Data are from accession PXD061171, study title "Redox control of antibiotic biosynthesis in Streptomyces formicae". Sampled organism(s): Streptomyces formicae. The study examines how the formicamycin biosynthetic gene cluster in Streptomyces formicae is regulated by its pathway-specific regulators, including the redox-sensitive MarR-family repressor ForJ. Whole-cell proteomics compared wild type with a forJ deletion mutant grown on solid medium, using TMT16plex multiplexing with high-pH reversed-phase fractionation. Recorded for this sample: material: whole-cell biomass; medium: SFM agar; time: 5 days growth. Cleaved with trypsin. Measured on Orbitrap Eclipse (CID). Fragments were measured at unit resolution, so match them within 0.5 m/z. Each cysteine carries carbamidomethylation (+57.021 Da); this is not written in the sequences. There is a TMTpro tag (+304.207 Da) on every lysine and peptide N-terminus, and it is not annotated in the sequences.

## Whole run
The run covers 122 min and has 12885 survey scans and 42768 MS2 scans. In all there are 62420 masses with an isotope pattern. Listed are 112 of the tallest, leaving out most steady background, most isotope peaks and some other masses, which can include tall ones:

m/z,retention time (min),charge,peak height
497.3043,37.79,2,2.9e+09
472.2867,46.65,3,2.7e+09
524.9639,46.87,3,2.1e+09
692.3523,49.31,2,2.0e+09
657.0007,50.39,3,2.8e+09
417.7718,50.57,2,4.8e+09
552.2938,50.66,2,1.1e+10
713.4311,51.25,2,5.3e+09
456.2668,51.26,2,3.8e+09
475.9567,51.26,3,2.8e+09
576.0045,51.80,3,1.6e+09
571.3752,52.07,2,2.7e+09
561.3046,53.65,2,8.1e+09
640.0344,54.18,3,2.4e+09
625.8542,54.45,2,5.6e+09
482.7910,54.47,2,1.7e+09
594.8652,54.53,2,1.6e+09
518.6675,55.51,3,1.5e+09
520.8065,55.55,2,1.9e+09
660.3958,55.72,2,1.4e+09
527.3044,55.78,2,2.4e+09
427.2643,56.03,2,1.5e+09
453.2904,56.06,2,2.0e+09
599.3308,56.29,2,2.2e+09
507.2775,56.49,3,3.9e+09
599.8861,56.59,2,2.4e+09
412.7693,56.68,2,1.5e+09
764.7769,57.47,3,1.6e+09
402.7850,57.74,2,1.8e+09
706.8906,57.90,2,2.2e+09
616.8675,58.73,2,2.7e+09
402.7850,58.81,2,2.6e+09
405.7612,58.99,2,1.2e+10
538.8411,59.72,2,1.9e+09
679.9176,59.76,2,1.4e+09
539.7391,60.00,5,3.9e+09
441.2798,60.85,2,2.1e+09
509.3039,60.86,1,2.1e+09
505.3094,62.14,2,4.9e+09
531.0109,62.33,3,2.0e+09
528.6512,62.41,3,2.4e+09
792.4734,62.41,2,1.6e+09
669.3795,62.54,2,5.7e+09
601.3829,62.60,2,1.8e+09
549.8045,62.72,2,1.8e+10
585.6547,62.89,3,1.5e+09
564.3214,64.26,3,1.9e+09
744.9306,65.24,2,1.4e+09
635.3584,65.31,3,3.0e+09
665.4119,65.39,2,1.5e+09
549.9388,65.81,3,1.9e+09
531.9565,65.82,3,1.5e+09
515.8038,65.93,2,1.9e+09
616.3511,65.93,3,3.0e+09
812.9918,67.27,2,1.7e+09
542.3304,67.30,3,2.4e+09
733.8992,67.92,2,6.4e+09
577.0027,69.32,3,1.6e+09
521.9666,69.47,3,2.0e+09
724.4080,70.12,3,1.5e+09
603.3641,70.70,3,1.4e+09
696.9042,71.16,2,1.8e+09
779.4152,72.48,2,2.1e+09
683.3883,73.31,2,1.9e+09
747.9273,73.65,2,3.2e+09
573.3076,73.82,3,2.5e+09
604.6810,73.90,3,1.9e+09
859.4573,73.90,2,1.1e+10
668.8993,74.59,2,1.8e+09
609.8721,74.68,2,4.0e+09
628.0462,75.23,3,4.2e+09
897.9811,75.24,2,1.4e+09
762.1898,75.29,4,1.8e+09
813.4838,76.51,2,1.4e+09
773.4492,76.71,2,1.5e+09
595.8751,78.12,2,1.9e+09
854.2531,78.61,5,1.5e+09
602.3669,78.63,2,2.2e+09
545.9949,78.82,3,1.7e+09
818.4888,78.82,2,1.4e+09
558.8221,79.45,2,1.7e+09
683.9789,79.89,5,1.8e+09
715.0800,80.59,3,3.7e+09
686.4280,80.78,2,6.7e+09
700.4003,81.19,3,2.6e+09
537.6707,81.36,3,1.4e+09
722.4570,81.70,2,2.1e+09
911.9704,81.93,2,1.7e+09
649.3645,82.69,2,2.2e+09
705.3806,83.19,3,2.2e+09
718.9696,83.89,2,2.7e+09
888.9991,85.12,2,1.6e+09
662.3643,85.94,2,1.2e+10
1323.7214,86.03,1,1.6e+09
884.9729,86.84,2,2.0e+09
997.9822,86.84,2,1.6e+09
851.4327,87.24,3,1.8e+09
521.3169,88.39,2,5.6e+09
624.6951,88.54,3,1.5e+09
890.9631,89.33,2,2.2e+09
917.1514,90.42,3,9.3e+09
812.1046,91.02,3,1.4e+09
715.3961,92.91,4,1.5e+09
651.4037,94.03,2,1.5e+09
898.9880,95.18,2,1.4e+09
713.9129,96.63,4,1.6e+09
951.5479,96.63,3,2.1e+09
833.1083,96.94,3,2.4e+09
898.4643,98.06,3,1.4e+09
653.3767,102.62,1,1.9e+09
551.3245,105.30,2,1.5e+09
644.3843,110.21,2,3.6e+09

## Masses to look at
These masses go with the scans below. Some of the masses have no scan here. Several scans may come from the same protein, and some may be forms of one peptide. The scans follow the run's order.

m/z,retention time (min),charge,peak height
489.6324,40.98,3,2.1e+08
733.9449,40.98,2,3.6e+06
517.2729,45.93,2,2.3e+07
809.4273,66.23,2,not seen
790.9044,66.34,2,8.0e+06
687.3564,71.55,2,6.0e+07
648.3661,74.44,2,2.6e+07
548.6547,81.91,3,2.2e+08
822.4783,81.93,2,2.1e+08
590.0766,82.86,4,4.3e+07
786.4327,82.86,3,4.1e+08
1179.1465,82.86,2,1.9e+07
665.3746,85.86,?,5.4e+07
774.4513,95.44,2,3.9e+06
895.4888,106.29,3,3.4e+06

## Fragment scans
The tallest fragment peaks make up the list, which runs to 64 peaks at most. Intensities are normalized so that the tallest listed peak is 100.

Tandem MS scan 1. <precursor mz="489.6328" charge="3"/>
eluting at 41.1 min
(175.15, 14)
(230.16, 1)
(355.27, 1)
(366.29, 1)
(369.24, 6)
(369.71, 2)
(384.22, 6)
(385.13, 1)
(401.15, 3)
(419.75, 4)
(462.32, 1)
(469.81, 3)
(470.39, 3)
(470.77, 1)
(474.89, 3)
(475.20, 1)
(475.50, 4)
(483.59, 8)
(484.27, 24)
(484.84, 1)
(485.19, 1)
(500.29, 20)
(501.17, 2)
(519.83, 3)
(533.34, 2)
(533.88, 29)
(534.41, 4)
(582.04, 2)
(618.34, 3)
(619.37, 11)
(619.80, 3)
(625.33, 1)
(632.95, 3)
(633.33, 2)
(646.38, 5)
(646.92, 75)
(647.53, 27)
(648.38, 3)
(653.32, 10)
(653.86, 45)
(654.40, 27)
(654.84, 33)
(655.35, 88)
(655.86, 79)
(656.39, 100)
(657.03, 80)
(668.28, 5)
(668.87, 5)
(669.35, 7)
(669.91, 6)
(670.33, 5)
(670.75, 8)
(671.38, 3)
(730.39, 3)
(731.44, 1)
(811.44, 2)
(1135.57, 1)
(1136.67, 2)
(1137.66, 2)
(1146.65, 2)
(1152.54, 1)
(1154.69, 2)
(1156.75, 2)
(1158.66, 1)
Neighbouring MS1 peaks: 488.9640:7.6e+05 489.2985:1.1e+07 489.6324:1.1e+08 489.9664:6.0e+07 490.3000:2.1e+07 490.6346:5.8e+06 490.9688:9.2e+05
Identified fragments:
mz,ion
175.15,y1 +R
401.15,y3 +PE
500.29,y4 +V
730.39,y6 +TE
369.24,b1(2+) +K
419.75,b2(2+) +T
484.27,b3(2+) +E
533.88,b4(2+) +V
646.92,b6(2+) +PE
384.22,y3-NH3
385.13,y3-NH3 M+1
501.17,y4 M+1
731.44,y6 M+1
Hits: {"KTEVPER": "98%"}
Source protein: Ribosome hibernation promoting factor (hpf, A0A291Q904)

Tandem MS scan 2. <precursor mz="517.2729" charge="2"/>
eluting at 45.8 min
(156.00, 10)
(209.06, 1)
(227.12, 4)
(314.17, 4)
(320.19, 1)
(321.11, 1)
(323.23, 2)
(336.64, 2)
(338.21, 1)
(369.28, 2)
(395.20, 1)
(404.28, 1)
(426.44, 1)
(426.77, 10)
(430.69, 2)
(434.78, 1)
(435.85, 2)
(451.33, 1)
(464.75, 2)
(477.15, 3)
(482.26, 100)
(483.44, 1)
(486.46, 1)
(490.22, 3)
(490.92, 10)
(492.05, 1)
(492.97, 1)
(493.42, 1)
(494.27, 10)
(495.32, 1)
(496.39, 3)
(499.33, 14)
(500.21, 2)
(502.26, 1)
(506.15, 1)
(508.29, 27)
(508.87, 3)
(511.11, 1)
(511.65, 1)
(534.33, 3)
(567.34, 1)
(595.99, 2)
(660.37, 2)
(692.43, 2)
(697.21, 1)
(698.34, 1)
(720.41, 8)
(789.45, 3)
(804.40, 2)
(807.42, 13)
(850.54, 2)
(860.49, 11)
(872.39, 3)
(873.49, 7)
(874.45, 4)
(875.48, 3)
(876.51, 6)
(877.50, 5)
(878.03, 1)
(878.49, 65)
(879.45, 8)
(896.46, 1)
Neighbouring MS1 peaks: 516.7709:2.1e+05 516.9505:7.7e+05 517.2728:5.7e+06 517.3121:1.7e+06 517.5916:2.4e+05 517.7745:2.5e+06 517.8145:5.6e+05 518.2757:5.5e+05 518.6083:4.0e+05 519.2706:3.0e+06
Identified fragments:
mz,ion
156.00,y1 +H
227.12,y2 +A
314.17,y3 +S
534.33,b3 +TAG
720.41,b4 +W
807.42,b5 +S
878.49,b6 +A
482.26,y4-H2O
789.45,b5-H2O
860.49,b6-H2O
692.43,a4
850.54,a6
508.29,precursor-H2O(2+)
483.44,y4-H2O M+1
879.45,b6 M+1
Hits: {"TAGWSAH": "95%"}
Source protein: Putative citrate synthase 2 (KY5_3574, A0A291QAD6)

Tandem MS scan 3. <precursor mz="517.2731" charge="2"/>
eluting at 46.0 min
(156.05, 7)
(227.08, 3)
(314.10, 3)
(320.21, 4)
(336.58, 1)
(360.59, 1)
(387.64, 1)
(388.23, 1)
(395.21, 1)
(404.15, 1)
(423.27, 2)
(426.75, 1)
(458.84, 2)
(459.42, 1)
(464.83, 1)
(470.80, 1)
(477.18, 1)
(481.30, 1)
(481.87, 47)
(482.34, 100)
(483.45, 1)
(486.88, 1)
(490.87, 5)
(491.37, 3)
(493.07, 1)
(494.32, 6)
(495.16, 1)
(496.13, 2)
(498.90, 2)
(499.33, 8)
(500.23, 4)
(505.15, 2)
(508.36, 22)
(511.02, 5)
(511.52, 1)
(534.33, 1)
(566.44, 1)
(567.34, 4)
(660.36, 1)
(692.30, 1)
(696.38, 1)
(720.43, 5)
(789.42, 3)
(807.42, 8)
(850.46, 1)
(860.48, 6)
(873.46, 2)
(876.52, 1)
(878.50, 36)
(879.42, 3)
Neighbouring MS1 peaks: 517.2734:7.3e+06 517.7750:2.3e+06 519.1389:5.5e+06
The same precursor as scan 2 and at about the same time. Shared peaks include scan 2's b4, b5, b6, y1, y2 and y3.
Identified fragments:
mz,ion
156.05,y1 +H
227.08,y2 +A
314.10,y3 +S
720.43,b4
807.42,b5 +S
878.50,b6 +A
789.42,b5-H2O
860.48,b6-H2O
508.36,precursor-H2O(2+)
879.42,b6 M+1
Hits: {"TAGWSAH": "98%"}
Source protein: Putative citrate synthase 2 (KY5_3574, A0A291QAD6)

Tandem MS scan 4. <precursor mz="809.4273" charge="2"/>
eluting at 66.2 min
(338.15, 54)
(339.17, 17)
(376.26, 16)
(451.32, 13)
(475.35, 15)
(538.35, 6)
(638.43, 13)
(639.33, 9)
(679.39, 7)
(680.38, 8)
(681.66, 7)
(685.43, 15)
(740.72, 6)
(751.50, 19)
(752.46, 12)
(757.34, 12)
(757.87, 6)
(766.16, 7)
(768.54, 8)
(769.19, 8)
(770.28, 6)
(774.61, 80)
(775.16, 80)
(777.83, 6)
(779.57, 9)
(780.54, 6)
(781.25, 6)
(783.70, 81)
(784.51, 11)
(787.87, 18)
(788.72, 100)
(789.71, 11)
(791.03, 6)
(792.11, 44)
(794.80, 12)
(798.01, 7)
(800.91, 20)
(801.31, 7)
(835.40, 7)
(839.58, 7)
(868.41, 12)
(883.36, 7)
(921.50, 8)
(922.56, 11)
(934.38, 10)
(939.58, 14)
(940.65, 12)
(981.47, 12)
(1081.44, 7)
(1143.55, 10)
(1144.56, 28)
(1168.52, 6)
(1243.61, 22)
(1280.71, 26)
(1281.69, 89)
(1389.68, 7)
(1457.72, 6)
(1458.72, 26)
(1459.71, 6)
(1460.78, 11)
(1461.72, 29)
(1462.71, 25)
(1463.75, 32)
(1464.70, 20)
Identified fragments:
mz,ion
338.15,y2 +YR
679.39,y5 +PED
1143.55,y9
376.26,b1 +A
475.35,b2 +V
638.43,b3 +Y
751.50,b4 +L
939.58,b6 +ST
1280.71,b9 +PED
921.50,b6-H2O
752.46,b4 M+1
Hits: {"AVYLSTPEDYR": "90%"}
Source protein: protein-serine/threonine phosphatase (KY5_4151c, A0A291QBT6)

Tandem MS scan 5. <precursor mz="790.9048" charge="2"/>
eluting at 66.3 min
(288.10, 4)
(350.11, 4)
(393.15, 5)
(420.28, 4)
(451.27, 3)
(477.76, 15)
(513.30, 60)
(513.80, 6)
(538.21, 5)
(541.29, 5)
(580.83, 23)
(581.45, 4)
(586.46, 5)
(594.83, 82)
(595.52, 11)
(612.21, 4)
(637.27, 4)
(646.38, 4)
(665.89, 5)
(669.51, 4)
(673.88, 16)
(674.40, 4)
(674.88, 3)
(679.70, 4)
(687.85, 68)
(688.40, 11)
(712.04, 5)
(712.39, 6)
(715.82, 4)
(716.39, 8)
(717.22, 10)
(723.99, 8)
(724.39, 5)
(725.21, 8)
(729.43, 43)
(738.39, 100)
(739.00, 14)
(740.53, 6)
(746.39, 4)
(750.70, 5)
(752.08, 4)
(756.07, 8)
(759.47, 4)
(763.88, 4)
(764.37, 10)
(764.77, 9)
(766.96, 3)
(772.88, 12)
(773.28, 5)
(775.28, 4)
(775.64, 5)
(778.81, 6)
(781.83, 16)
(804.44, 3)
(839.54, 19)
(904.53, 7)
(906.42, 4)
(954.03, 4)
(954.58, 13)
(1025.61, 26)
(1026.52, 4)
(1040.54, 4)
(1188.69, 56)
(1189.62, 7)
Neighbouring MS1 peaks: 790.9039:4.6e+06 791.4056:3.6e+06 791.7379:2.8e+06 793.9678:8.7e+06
Identified fragments:
mz,ion
393.15,y3 +WTS
1040.54,y9
541.29,b2 +HV
669.51,b3 +Q
740.53,b4 +A
839.54,b5 +V
954.58,b6 +D
477.76,b6(2+)
1025.61,b7 +A
1188.69,b8 +Y
594.83,b8(2+)
687.85,b9(2+) +W
738.39,b10(2+) +T
538.21,y4-H2O
724.39,y6-H2O
513.30,a2
712.39,a4
781.83,precursor-H2O(2+)
1026.52,b7 M+1
1189.62,b8 M+1
Hits: {"HVQAVDAYWTS": "99%"}
Source protein: Putative citrate synthase 2 (KY5_3574, A0A291QAD6)

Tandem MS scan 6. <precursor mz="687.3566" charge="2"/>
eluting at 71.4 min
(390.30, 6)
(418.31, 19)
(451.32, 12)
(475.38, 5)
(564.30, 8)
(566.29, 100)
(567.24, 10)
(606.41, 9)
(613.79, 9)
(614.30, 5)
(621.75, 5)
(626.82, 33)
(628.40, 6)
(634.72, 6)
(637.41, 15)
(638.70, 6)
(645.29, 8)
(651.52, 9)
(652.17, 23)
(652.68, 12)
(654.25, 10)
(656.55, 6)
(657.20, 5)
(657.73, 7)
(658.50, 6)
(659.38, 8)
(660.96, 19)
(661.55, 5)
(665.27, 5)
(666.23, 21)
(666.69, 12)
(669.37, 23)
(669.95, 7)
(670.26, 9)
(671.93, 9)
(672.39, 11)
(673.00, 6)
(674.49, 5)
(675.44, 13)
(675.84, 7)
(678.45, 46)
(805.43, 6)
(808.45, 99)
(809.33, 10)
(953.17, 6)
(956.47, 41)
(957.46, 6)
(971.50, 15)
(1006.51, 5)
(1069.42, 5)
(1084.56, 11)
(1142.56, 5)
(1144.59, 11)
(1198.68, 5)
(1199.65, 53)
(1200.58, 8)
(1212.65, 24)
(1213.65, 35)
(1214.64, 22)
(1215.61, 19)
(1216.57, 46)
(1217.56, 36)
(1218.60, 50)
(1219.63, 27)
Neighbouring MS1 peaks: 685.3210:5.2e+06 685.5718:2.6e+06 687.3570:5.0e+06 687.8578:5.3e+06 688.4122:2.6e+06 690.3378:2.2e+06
Identified fragments:
mz,ion
566.29,y4
956.47,y8
418.31,b1 +L
475.38,b2 +G
606.41,b3 +M
808.45,b5 +SD
971.50,b6 +Y
1084.56,b7 +L
1199.65,b8 +D
675.44,b4-H2O
390.30,a1
678.45,precursor-H2O(2+)
567.24,y4 M+1
809.33,b5 M+1
957.46,y8 M+1
1200.58,b8 M+1
Hits: {"LGMSDYLDR": "99%"}
Source protein: Putative CONSERVED ATP-BINDING PROTEIN ABC TRANSPORTER (KY5_1701c, A0A291Q4U2)

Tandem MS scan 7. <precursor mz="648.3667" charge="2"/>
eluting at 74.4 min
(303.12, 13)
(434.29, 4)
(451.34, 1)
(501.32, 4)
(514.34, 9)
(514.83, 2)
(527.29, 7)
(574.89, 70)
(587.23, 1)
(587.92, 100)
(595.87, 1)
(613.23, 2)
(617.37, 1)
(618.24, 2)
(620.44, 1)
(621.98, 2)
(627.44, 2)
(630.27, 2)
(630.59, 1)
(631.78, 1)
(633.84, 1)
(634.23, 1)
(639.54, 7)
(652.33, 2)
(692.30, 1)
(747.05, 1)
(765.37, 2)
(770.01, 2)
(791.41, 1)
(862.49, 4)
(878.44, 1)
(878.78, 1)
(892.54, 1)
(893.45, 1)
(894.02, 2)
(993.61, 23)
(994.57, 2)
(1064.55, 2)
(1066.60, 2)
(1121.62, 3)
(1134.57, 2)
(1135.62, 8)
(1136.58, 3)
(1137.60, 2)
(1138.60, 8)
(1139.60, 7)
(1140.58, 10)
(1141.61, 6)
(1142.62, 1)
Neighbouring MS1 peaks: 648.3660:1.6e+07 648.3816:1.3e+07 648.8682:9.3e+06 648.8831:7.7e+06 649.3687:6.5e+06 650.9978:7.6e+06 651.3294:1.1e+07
Identified fragments:
mz,ion
303.12,y3 +AGR
862.49,y8
434.29,b1 +E
993.61,b6
1121.62,b8 +AG
514.34,y5-NH3
627.44,y6-NH3
639.54,precursor-H2O(2+)
994.57,b6 M+1
Hits: {"EAFLLDAGR": "99%"}
Source protein: protein-serine/threonine phosphatase (KY5_4151c, A0A291QBT6)

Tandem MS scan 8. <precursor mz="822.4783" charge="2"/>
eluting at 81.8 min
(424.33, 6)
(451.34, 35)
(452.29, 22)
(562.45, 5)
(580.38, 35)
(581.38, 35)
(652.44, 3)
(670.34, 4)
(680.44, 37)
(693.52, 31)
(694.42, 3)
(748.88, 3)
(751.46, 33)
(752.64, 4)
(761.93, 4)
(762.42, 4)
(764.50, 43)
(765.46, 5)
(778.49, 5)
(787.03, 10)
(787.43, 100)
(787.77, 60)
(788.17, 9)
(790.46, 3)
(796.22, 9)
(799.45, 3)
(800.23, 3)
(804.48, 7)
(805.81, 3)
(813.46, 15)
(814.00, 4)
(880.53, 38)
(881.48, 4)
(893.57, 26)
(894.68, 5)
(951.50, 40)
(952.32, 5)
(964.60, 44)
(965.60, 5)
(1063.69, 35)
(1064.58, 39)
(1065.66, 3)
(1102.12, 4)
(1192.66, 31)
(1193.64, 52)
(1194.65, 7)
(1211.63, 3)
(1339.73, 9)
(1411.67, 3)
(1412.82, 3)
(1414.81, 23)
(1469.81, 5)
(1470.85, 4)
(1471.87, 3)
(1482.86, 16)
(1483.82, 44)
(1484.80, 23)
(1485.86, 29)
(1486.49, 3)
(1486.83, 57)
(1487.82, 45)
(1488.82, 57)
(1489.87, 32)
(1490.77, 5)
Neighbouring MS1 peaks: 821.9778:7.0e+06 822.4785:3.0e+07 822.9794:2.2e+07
Identified fragments:
mz,ion
451.34,y1 +K
580.38,y2 +E
693.52,y3 +L
764.50,y4 +A
893.57,y5 +E
964.60,y6 +A
1063.69,y7 +V
1192.66,y8 +E
452.29,b1 +F
680.44,b3 +EV
751.46,b4 +A
880.53,b5 +E
951.50,b6 +A
1064.58,b7 +L
1193.64,b8 +E
562.45,y2-H2O
424.33,a1
652.44,a3
813.46,precursor-H2O(2+)
694.42,y3 M+1
752.64,b4 M+1
765.46,y4 M+1
881.48,b5 M+1
894.68,y5 M+1
952.32,b6 M+1
965.60,y6 M+1
1065.66,b7 M+1
1194.65,b8 M+1
Hits: {"FEVAEALEK": "99%"}
Source protein: Putative citrate synthase 2 (KY5_3574, A0A291QAD6)

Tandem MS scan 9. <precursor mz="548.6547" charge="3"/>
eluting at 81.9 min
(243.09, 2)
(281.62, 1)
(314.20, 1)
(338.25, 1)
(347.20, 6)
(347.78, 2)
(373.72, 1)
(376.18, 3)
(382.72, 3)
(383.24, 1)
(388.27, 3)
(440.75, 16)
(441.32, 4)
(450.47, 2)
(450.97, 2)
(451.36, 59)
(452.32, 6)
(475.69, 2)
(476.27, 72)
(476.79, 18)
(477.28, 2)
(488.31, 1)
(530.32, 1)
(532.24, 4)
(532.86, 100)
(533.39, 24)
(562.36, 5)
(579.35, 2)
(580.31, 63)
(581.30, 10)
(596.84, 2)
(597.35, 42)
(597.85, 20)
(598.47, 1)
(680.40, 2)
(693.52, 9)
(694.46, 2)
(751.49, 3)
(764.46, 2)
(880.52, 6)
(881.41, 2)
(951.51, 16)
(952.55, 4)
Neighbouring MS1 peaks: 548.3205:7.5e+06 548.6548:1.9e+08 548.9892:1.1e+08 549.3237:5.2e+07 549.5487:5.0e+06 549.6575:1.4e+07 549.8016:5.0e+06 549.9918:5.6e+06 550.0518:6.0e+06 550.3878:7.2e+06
Same neutral mass as scan 8, in a different charge state and at about the same time. Recurring here: that scan's b1, b4, b5, b6, y1, y2 and y3.
Identified fragments:
mz,ion
451.36,y1 +K
580.31,y2 +E
693.52,y3 +L
347.20,y3(2+)
382.72,y4(2+) +A
596.84,y8(2+)
452.32,b1 +F
751.49,b4 +EVA
376.18,b4(2+)
880.52,b5 +E
440.75,b5(2+)
951.51,b6 +A
476.27,b6(2+)
562.36,y2-H2O
694.46,y3 M+1
881.41,b5 M+1
952.55,b6 M+1
Hits: {"FEVAEALEK": "99%"}
Source protein: Putative citrate synthase 2 (KY5_3574, A0A291QAD6)

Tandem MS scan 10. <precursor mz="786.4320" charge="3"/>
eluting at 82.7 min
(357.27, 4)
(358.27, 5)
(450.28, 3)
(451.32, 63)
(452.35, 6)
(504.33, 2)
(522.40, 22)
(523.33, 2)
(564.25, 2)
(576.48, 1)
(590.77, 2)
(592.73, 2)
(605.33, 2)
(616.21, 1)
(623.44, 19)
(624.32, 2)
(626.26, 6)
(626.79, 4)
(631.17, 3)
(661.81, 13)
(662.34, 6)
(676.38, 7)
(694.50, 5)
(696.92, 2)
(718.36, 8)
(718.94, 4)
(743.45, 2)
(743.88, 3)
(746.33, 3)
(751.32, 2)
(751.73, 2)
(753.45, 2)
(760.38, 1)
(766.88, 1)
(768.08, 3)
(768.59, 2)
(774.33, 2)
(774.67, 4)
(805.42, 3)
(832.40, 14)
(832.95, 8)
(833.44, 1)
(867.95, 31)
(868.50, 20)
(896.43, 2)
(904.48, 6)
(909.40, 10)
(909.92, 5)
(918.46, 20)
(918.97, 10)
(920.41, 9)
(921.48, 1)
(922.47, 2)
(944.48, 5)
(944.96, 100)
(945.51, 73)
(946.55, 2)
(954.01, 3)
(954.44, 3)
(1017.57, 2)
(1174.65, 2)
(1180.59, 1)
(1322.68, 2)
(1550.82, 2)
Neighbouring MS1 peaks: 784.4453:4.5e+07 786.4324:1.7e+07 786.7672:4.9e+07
Identified fragments:
mz,ion
451.32,y1 +K
522.40,y2 +A
623.44,y3 +T
694.50,y4 +A
922.47,y6 +DL
805.42,b6
920.41,b7 +D
1180.59,b9 +PY
626.26,b10(2+) +A
1322.68,b11 +A
661.81,b11(2+)
718.36,b12(2+) +L
1550.82,b13 +D
832.40,b14(2+) +L
867.95,b15(2+) +A
918.46,b16(2+) +T
954.01,b17(2+) +A
676.38,y4-H2O
904.48,y6-H2O
768.08,y12-H2O(2+)
909.40,b16-H2O(2+)
944.96,b17-H2O(2+)
452.35,y1 M+1
523.33,y2 M+1
624.32,y3 M+1
921.48,b7 M+1
Hits: {"AEASAADPYAALDLATAK": "99%"}
Source protein: Ribosome hibernation promoting factor (hpf, A0A291Q904)

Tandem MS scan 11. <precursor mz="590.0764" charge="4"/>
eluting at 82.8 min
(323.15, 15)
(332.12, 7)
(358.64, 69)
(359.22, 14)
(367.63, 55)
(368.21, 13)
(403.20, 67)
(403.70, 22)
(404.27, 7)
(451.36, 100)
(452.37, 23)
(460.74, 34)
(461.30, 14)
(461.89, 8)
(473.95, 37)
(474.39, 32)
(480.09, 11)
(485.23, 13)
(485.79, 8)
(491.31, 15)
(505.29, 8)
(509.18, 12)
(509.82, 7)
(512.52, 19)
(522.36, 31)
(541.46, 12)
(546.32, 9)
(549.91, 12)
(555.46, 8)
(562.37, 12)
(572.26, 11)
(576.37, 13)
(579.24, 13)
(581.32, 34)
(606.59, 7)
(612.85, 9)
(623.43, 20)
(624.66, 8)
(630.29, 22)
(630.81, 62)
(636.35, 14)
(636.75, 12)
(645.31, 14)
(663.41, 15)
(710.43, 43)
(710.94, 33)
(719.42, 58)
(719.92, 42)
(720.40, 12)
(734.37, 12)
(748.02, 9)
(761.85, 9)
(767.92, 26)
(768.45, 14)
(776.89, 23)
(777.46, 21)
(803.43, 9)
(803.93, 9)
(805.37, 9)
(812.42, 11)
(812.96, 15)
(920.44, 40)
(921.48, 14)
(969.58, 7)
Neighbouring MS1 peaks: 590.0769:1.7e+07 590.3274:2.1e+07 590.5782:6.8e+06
Same neutral mass as scan 10, at another charge and at about the same time. Shared peaks include scan 10's b6, b7, y1, y2 and y3.
Identified fragments:
mz,ion
451.36,y1 +K
522.36,y2 +A
623.43,y3 +T
719.42,y11(2+)
776.89,y12(2+) +D
812.42,y13(2+) +A
505.29,b2 +AE
576.37,b3 +A
663.41,b4 +S
332.12,b4(2+)
734.37,b5 +A
805.37,b6 +A
920.44,b7 +D
452.37,y1 M+1
921.48,b7 M+1
Hits: {"AEASAADPYAALDLATAK": "99%"}
Source protein: Ribosome hibernation promoting factor (hpf, A0A291Q904)

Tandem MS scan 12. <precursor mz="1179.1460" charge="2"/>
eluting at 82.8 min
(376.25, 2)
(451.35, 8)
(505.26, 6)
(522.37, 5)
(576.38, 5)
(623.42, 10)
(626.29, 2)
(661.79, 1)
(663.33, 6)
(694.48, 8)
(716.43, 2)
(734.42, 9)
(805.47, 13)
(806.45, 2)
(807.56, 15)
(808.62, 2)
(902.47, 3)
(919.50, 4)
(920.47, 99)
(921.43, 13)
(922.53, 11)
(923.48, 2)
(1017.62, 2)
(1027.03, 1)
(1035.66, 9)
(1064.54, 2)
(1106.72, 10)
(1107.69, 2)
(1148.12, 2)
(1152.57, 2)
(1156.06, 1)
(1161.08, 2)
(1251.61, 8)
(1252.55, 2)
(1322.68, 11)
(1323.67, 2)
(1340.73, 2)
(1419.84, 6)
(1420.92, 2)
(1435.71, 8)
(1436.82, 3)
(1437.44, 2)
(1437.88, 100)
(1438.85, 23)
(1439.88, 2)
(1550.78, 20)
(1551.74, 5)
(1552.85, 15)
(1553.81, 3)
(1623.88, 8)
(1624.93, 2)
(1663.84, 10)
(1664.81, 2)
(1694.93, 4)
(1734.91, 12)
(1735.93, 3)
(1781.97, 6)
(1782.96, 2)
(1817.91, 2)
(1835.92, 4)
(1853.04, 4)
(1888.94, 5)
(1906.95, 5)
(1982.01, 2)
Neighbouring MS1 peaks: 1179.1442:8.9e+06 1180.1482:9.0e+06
Same neutral mass as scan 11, at another charge and at about the same time. Shared peaks include scan 11's b3, b4, b5, b6, b7, y1, y2 and y3.
Identified fragments:
mz,ion
451.35,y1 +K
522.37,y2 +A
623.42,y3 +T
694.48,y4 +A
807.56,y5 +L
922.53,y6 +D
1035.66,y7 +L
1106.72,y8 +A
1437.88,y11 +PYA
1552.85,y12 +D
1623.88,y13 +A
1694.93,y14 +A
1781.97,y15 +S
1853.04,y16 +A
376.25,b1 +A
576.38,b3 +EA
663.33,b4 +S
734.42,b5 +A
805.47,b6 +A
920.47,b7 +D
1251.61,b10 +PYA
1322.68,b11 +A
1435.71,b12 +L
1550.78,b13 +D
1663.84,b14 +L
1734.91,b15 +A
1835.92,b16 +T
1906.95,b17 +A
1419.84,y11-H2O
716.43,b5-H2O
902.47,b7-H2O
1817.91,b16-H2O
1888.94,b17-H2O
1152.57,a9
806.45,b6 M+1
808.62,y5 M+1
921.43,b7 M+1
923.48,y6 M+1
1107.69,y8 M+1
1252.55,b10 M+1
1420.92,y11-H2O M+1
1436.82,b12 M+1
1438.85,y11 M+1
1551.74,b13 M+1
1553.81,y12 M+1
1624.93,y13 M+1
1664.81,b14 M+1
1735.93,b15 M+1
1782.96,y15 M+1
Hits: {"AEASAADPYAALDLATAK": "99%"}
Source protein: Ribosome hibernation promoting factor (hpf, A0A291Q904)

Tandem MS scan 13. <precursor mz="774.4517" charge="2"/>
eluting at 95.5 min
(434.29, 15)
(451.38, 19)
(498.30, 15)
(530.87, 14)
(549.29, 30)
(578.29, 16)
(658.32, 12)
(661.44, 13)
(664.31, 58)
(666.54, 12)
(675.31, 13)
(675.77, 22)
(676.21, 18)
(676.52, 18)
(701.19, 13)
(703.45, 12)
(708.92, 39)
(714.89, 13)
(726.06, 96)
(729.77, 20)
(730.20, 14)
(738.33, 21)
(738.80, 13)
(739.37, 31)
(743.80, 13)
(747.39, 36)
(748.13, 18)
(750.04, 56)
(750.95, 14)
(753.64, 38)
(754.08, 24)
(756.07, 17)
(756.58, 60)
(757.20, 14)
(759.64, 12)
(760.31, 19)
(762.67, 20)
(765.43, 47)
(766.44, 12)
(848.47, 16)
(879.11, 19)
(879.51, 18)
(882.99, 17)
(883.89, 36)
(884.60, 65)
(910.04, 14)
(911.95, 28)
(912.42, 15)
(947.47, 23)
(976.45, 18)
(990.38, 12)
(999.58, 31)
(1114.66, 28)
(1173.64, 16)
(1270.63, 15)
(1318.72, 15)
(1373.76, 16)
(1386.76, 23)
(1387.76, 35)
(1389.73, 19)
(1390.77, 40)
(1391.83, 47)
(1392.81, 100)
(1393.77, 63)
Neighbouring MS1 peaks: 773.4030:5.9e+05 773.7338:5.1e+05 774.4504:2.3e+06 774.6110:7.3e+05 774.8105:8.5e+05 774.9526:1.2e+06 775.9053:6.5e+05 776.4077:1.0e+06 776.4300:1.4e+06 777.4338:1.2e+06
Identified fragments:
mz,ion
884.60,y8
999.58,y9 +D
1114.66,y10 +D
434.29,b1 +E
549.29,b2 +D
664.31,b3 +D
848.47,b5 +IA
947.47,b6 +V
1173.64,b8 +LL
1373.76,b10 +LS
765.43,precursor-H2O(2+)
Hits: {"EDDIAVLLLSR": "99%"}
Source protein: protein-serine/threonine phosphatase (KY5_4151c, A0A291QBT6)

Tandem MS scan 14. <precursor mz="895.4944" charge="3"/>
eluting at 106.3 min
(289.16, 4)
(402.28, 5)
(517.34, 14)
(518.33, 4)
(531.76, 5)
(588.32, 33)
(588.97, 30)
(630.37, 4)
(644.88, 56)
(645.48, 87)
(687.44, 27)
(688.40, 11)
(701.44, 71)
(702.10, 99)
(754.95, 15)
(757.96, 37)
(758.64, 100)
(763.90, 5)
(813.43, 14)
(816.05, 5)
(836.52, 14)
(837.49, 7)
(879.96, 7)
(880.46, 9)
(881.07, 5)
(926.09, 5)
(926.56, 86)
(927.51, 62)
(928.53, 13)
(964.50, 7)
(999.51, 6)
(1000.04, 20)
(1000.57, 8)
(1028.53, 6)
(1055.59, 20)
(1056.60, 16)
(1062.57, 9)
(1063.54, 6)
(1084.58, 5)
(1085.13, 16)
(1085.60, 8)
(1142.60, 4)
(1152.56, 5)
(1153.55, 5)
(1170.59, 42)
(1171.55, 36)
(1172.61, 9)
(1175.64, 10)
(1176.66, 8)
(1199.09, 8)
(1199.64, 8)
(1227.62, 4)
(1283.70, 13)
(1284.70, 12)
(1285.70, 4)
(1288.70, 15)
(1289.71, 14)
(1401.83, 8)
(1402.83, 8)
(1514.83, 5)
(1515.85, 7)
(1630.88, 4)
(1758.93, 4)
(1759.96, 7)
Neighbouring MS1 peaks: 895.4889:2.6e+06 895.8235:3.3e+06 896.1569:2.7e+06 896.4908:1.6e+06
Identified fragments:
mz,ion
289.16,y3 +GGR
402.28,y4 +L
517.34,y5 +D
630.37,y6 +L
687.44,y7 +G
926.56,y10 +PAA
1055.59,y11 +E
1170.59,y12 +D
1283.70,y13 +L
836.52,b5
1062.57,b7 +PE
1175.64,b8 +L
588.32,b8(2+)
1288.70,b9 +L
644.88,b9(2+)
1401.83,b10 +L
701.44,b10(2+)
1514.83,b11 +L
757.96,b11(2+)
1758.93,b13 +DE
880.46,b13(2+)
1000.04,b16(2+) +PAA
1084.58,b18(2+) +GL
1199.09,b20(2+) +DL
1152.56,y12-H2O
1153.55,y12-NH3
518.33,y5 M+1
688.40,y7 M+1
837.49,b5 M+1
927.51,y10 M+1
1056.60,y11 M+1
1063.54,b7 M+1
1171.55,y12 M+1
1176.66,b8 M+1
1284.70,y13 M+1
1289.71,b9 M+1
Hits: {"ALMTDPELLLLDEPAAGLDLGGR": "90%"}
Source protein: Putative CONSERVED ATP-BINDING PROTEIN ABC TRANSPORTER (KY5_1701c, A0A291Q4U2)

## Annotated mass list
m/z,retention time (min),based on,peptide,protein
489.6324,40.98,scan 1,KTEVPER,hpf
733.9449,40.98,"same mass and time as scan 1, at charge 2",KTEVPER,hpf
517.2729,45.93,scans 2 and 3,TAGWSAH,Putative citrate synthase 2 (A0A291QAD6)
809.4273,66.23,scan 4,AVYLSTPEDYR,protein-serine/threonine phosphatase (A0A291QBT6)
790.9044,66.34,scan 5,HVQAVDAYWTS,Putative citrate synthase 2 (A0A291QAD6)
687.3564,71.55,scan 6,LGMSDYLDR,Putative CONSERVED ATP-BINDING PROTEIN ABC TRANSPORTER (A0A291Q4U2)
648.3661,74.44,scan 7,EAFLLDAGR,protein-serine/threonine phosphatase (A0A291QBT6)
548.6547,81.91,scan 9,FEVAEALEK,Putative citrate synthase 2 (A0A291QAD6)
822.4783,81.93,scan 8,FEVAEALEK,Putative citrate synthase 2 (A0A291QAD6)
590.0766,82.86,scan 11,AEASAADPYAALDLATAK,hpf
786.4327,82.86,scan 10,AEASAADPYAALDLATAK,hpf
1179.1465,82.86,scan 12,AEASAADPYAALDLATAK,hpf
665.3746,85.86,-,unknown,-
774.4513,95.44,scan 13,EDDIAVLLLSR,protein-serine/threonine phosphatase (A0A291QBT6)
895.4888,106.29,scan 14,ALMTDPELLLLDEPAAGLDLGGR,Putative CONSERVED ATP-BINDING PROTEIN ABC TRANSPORTER (A0A291Q4U2)

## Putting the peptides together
- Scans 1, 10, 11 and 12: 2 peptides of Ribosome hibernation promoting factor (hpf, A0A291Q904). These scans cover residues 9-15 and 71-88 of its 230 residues.
- Scans 2, 3, 5, 8 and 9: 3 peptides of Putative citrate synthase 2 (KY5_3574, A0A291QAD6). These scans cover residues 157-167, 270-278 and 324-330 of its 366 residues.
- Scans 4, 7 and 13: 3 peptides of protein-serine/threonine phosphatase (KY5_4151c, A0A291QBT6). These scans cover residues 153-161, 235-245 and 577-587 of its 733 residues.
- Scans 6 and 14: 2 peptides of Putative CONSERVED ATP-BINDING PROTEIN ABC TRANSPORTER (KY5_1701c, A0A291Q4U2). These scans cover residues 139-147 and 165-187 of its 271 residues.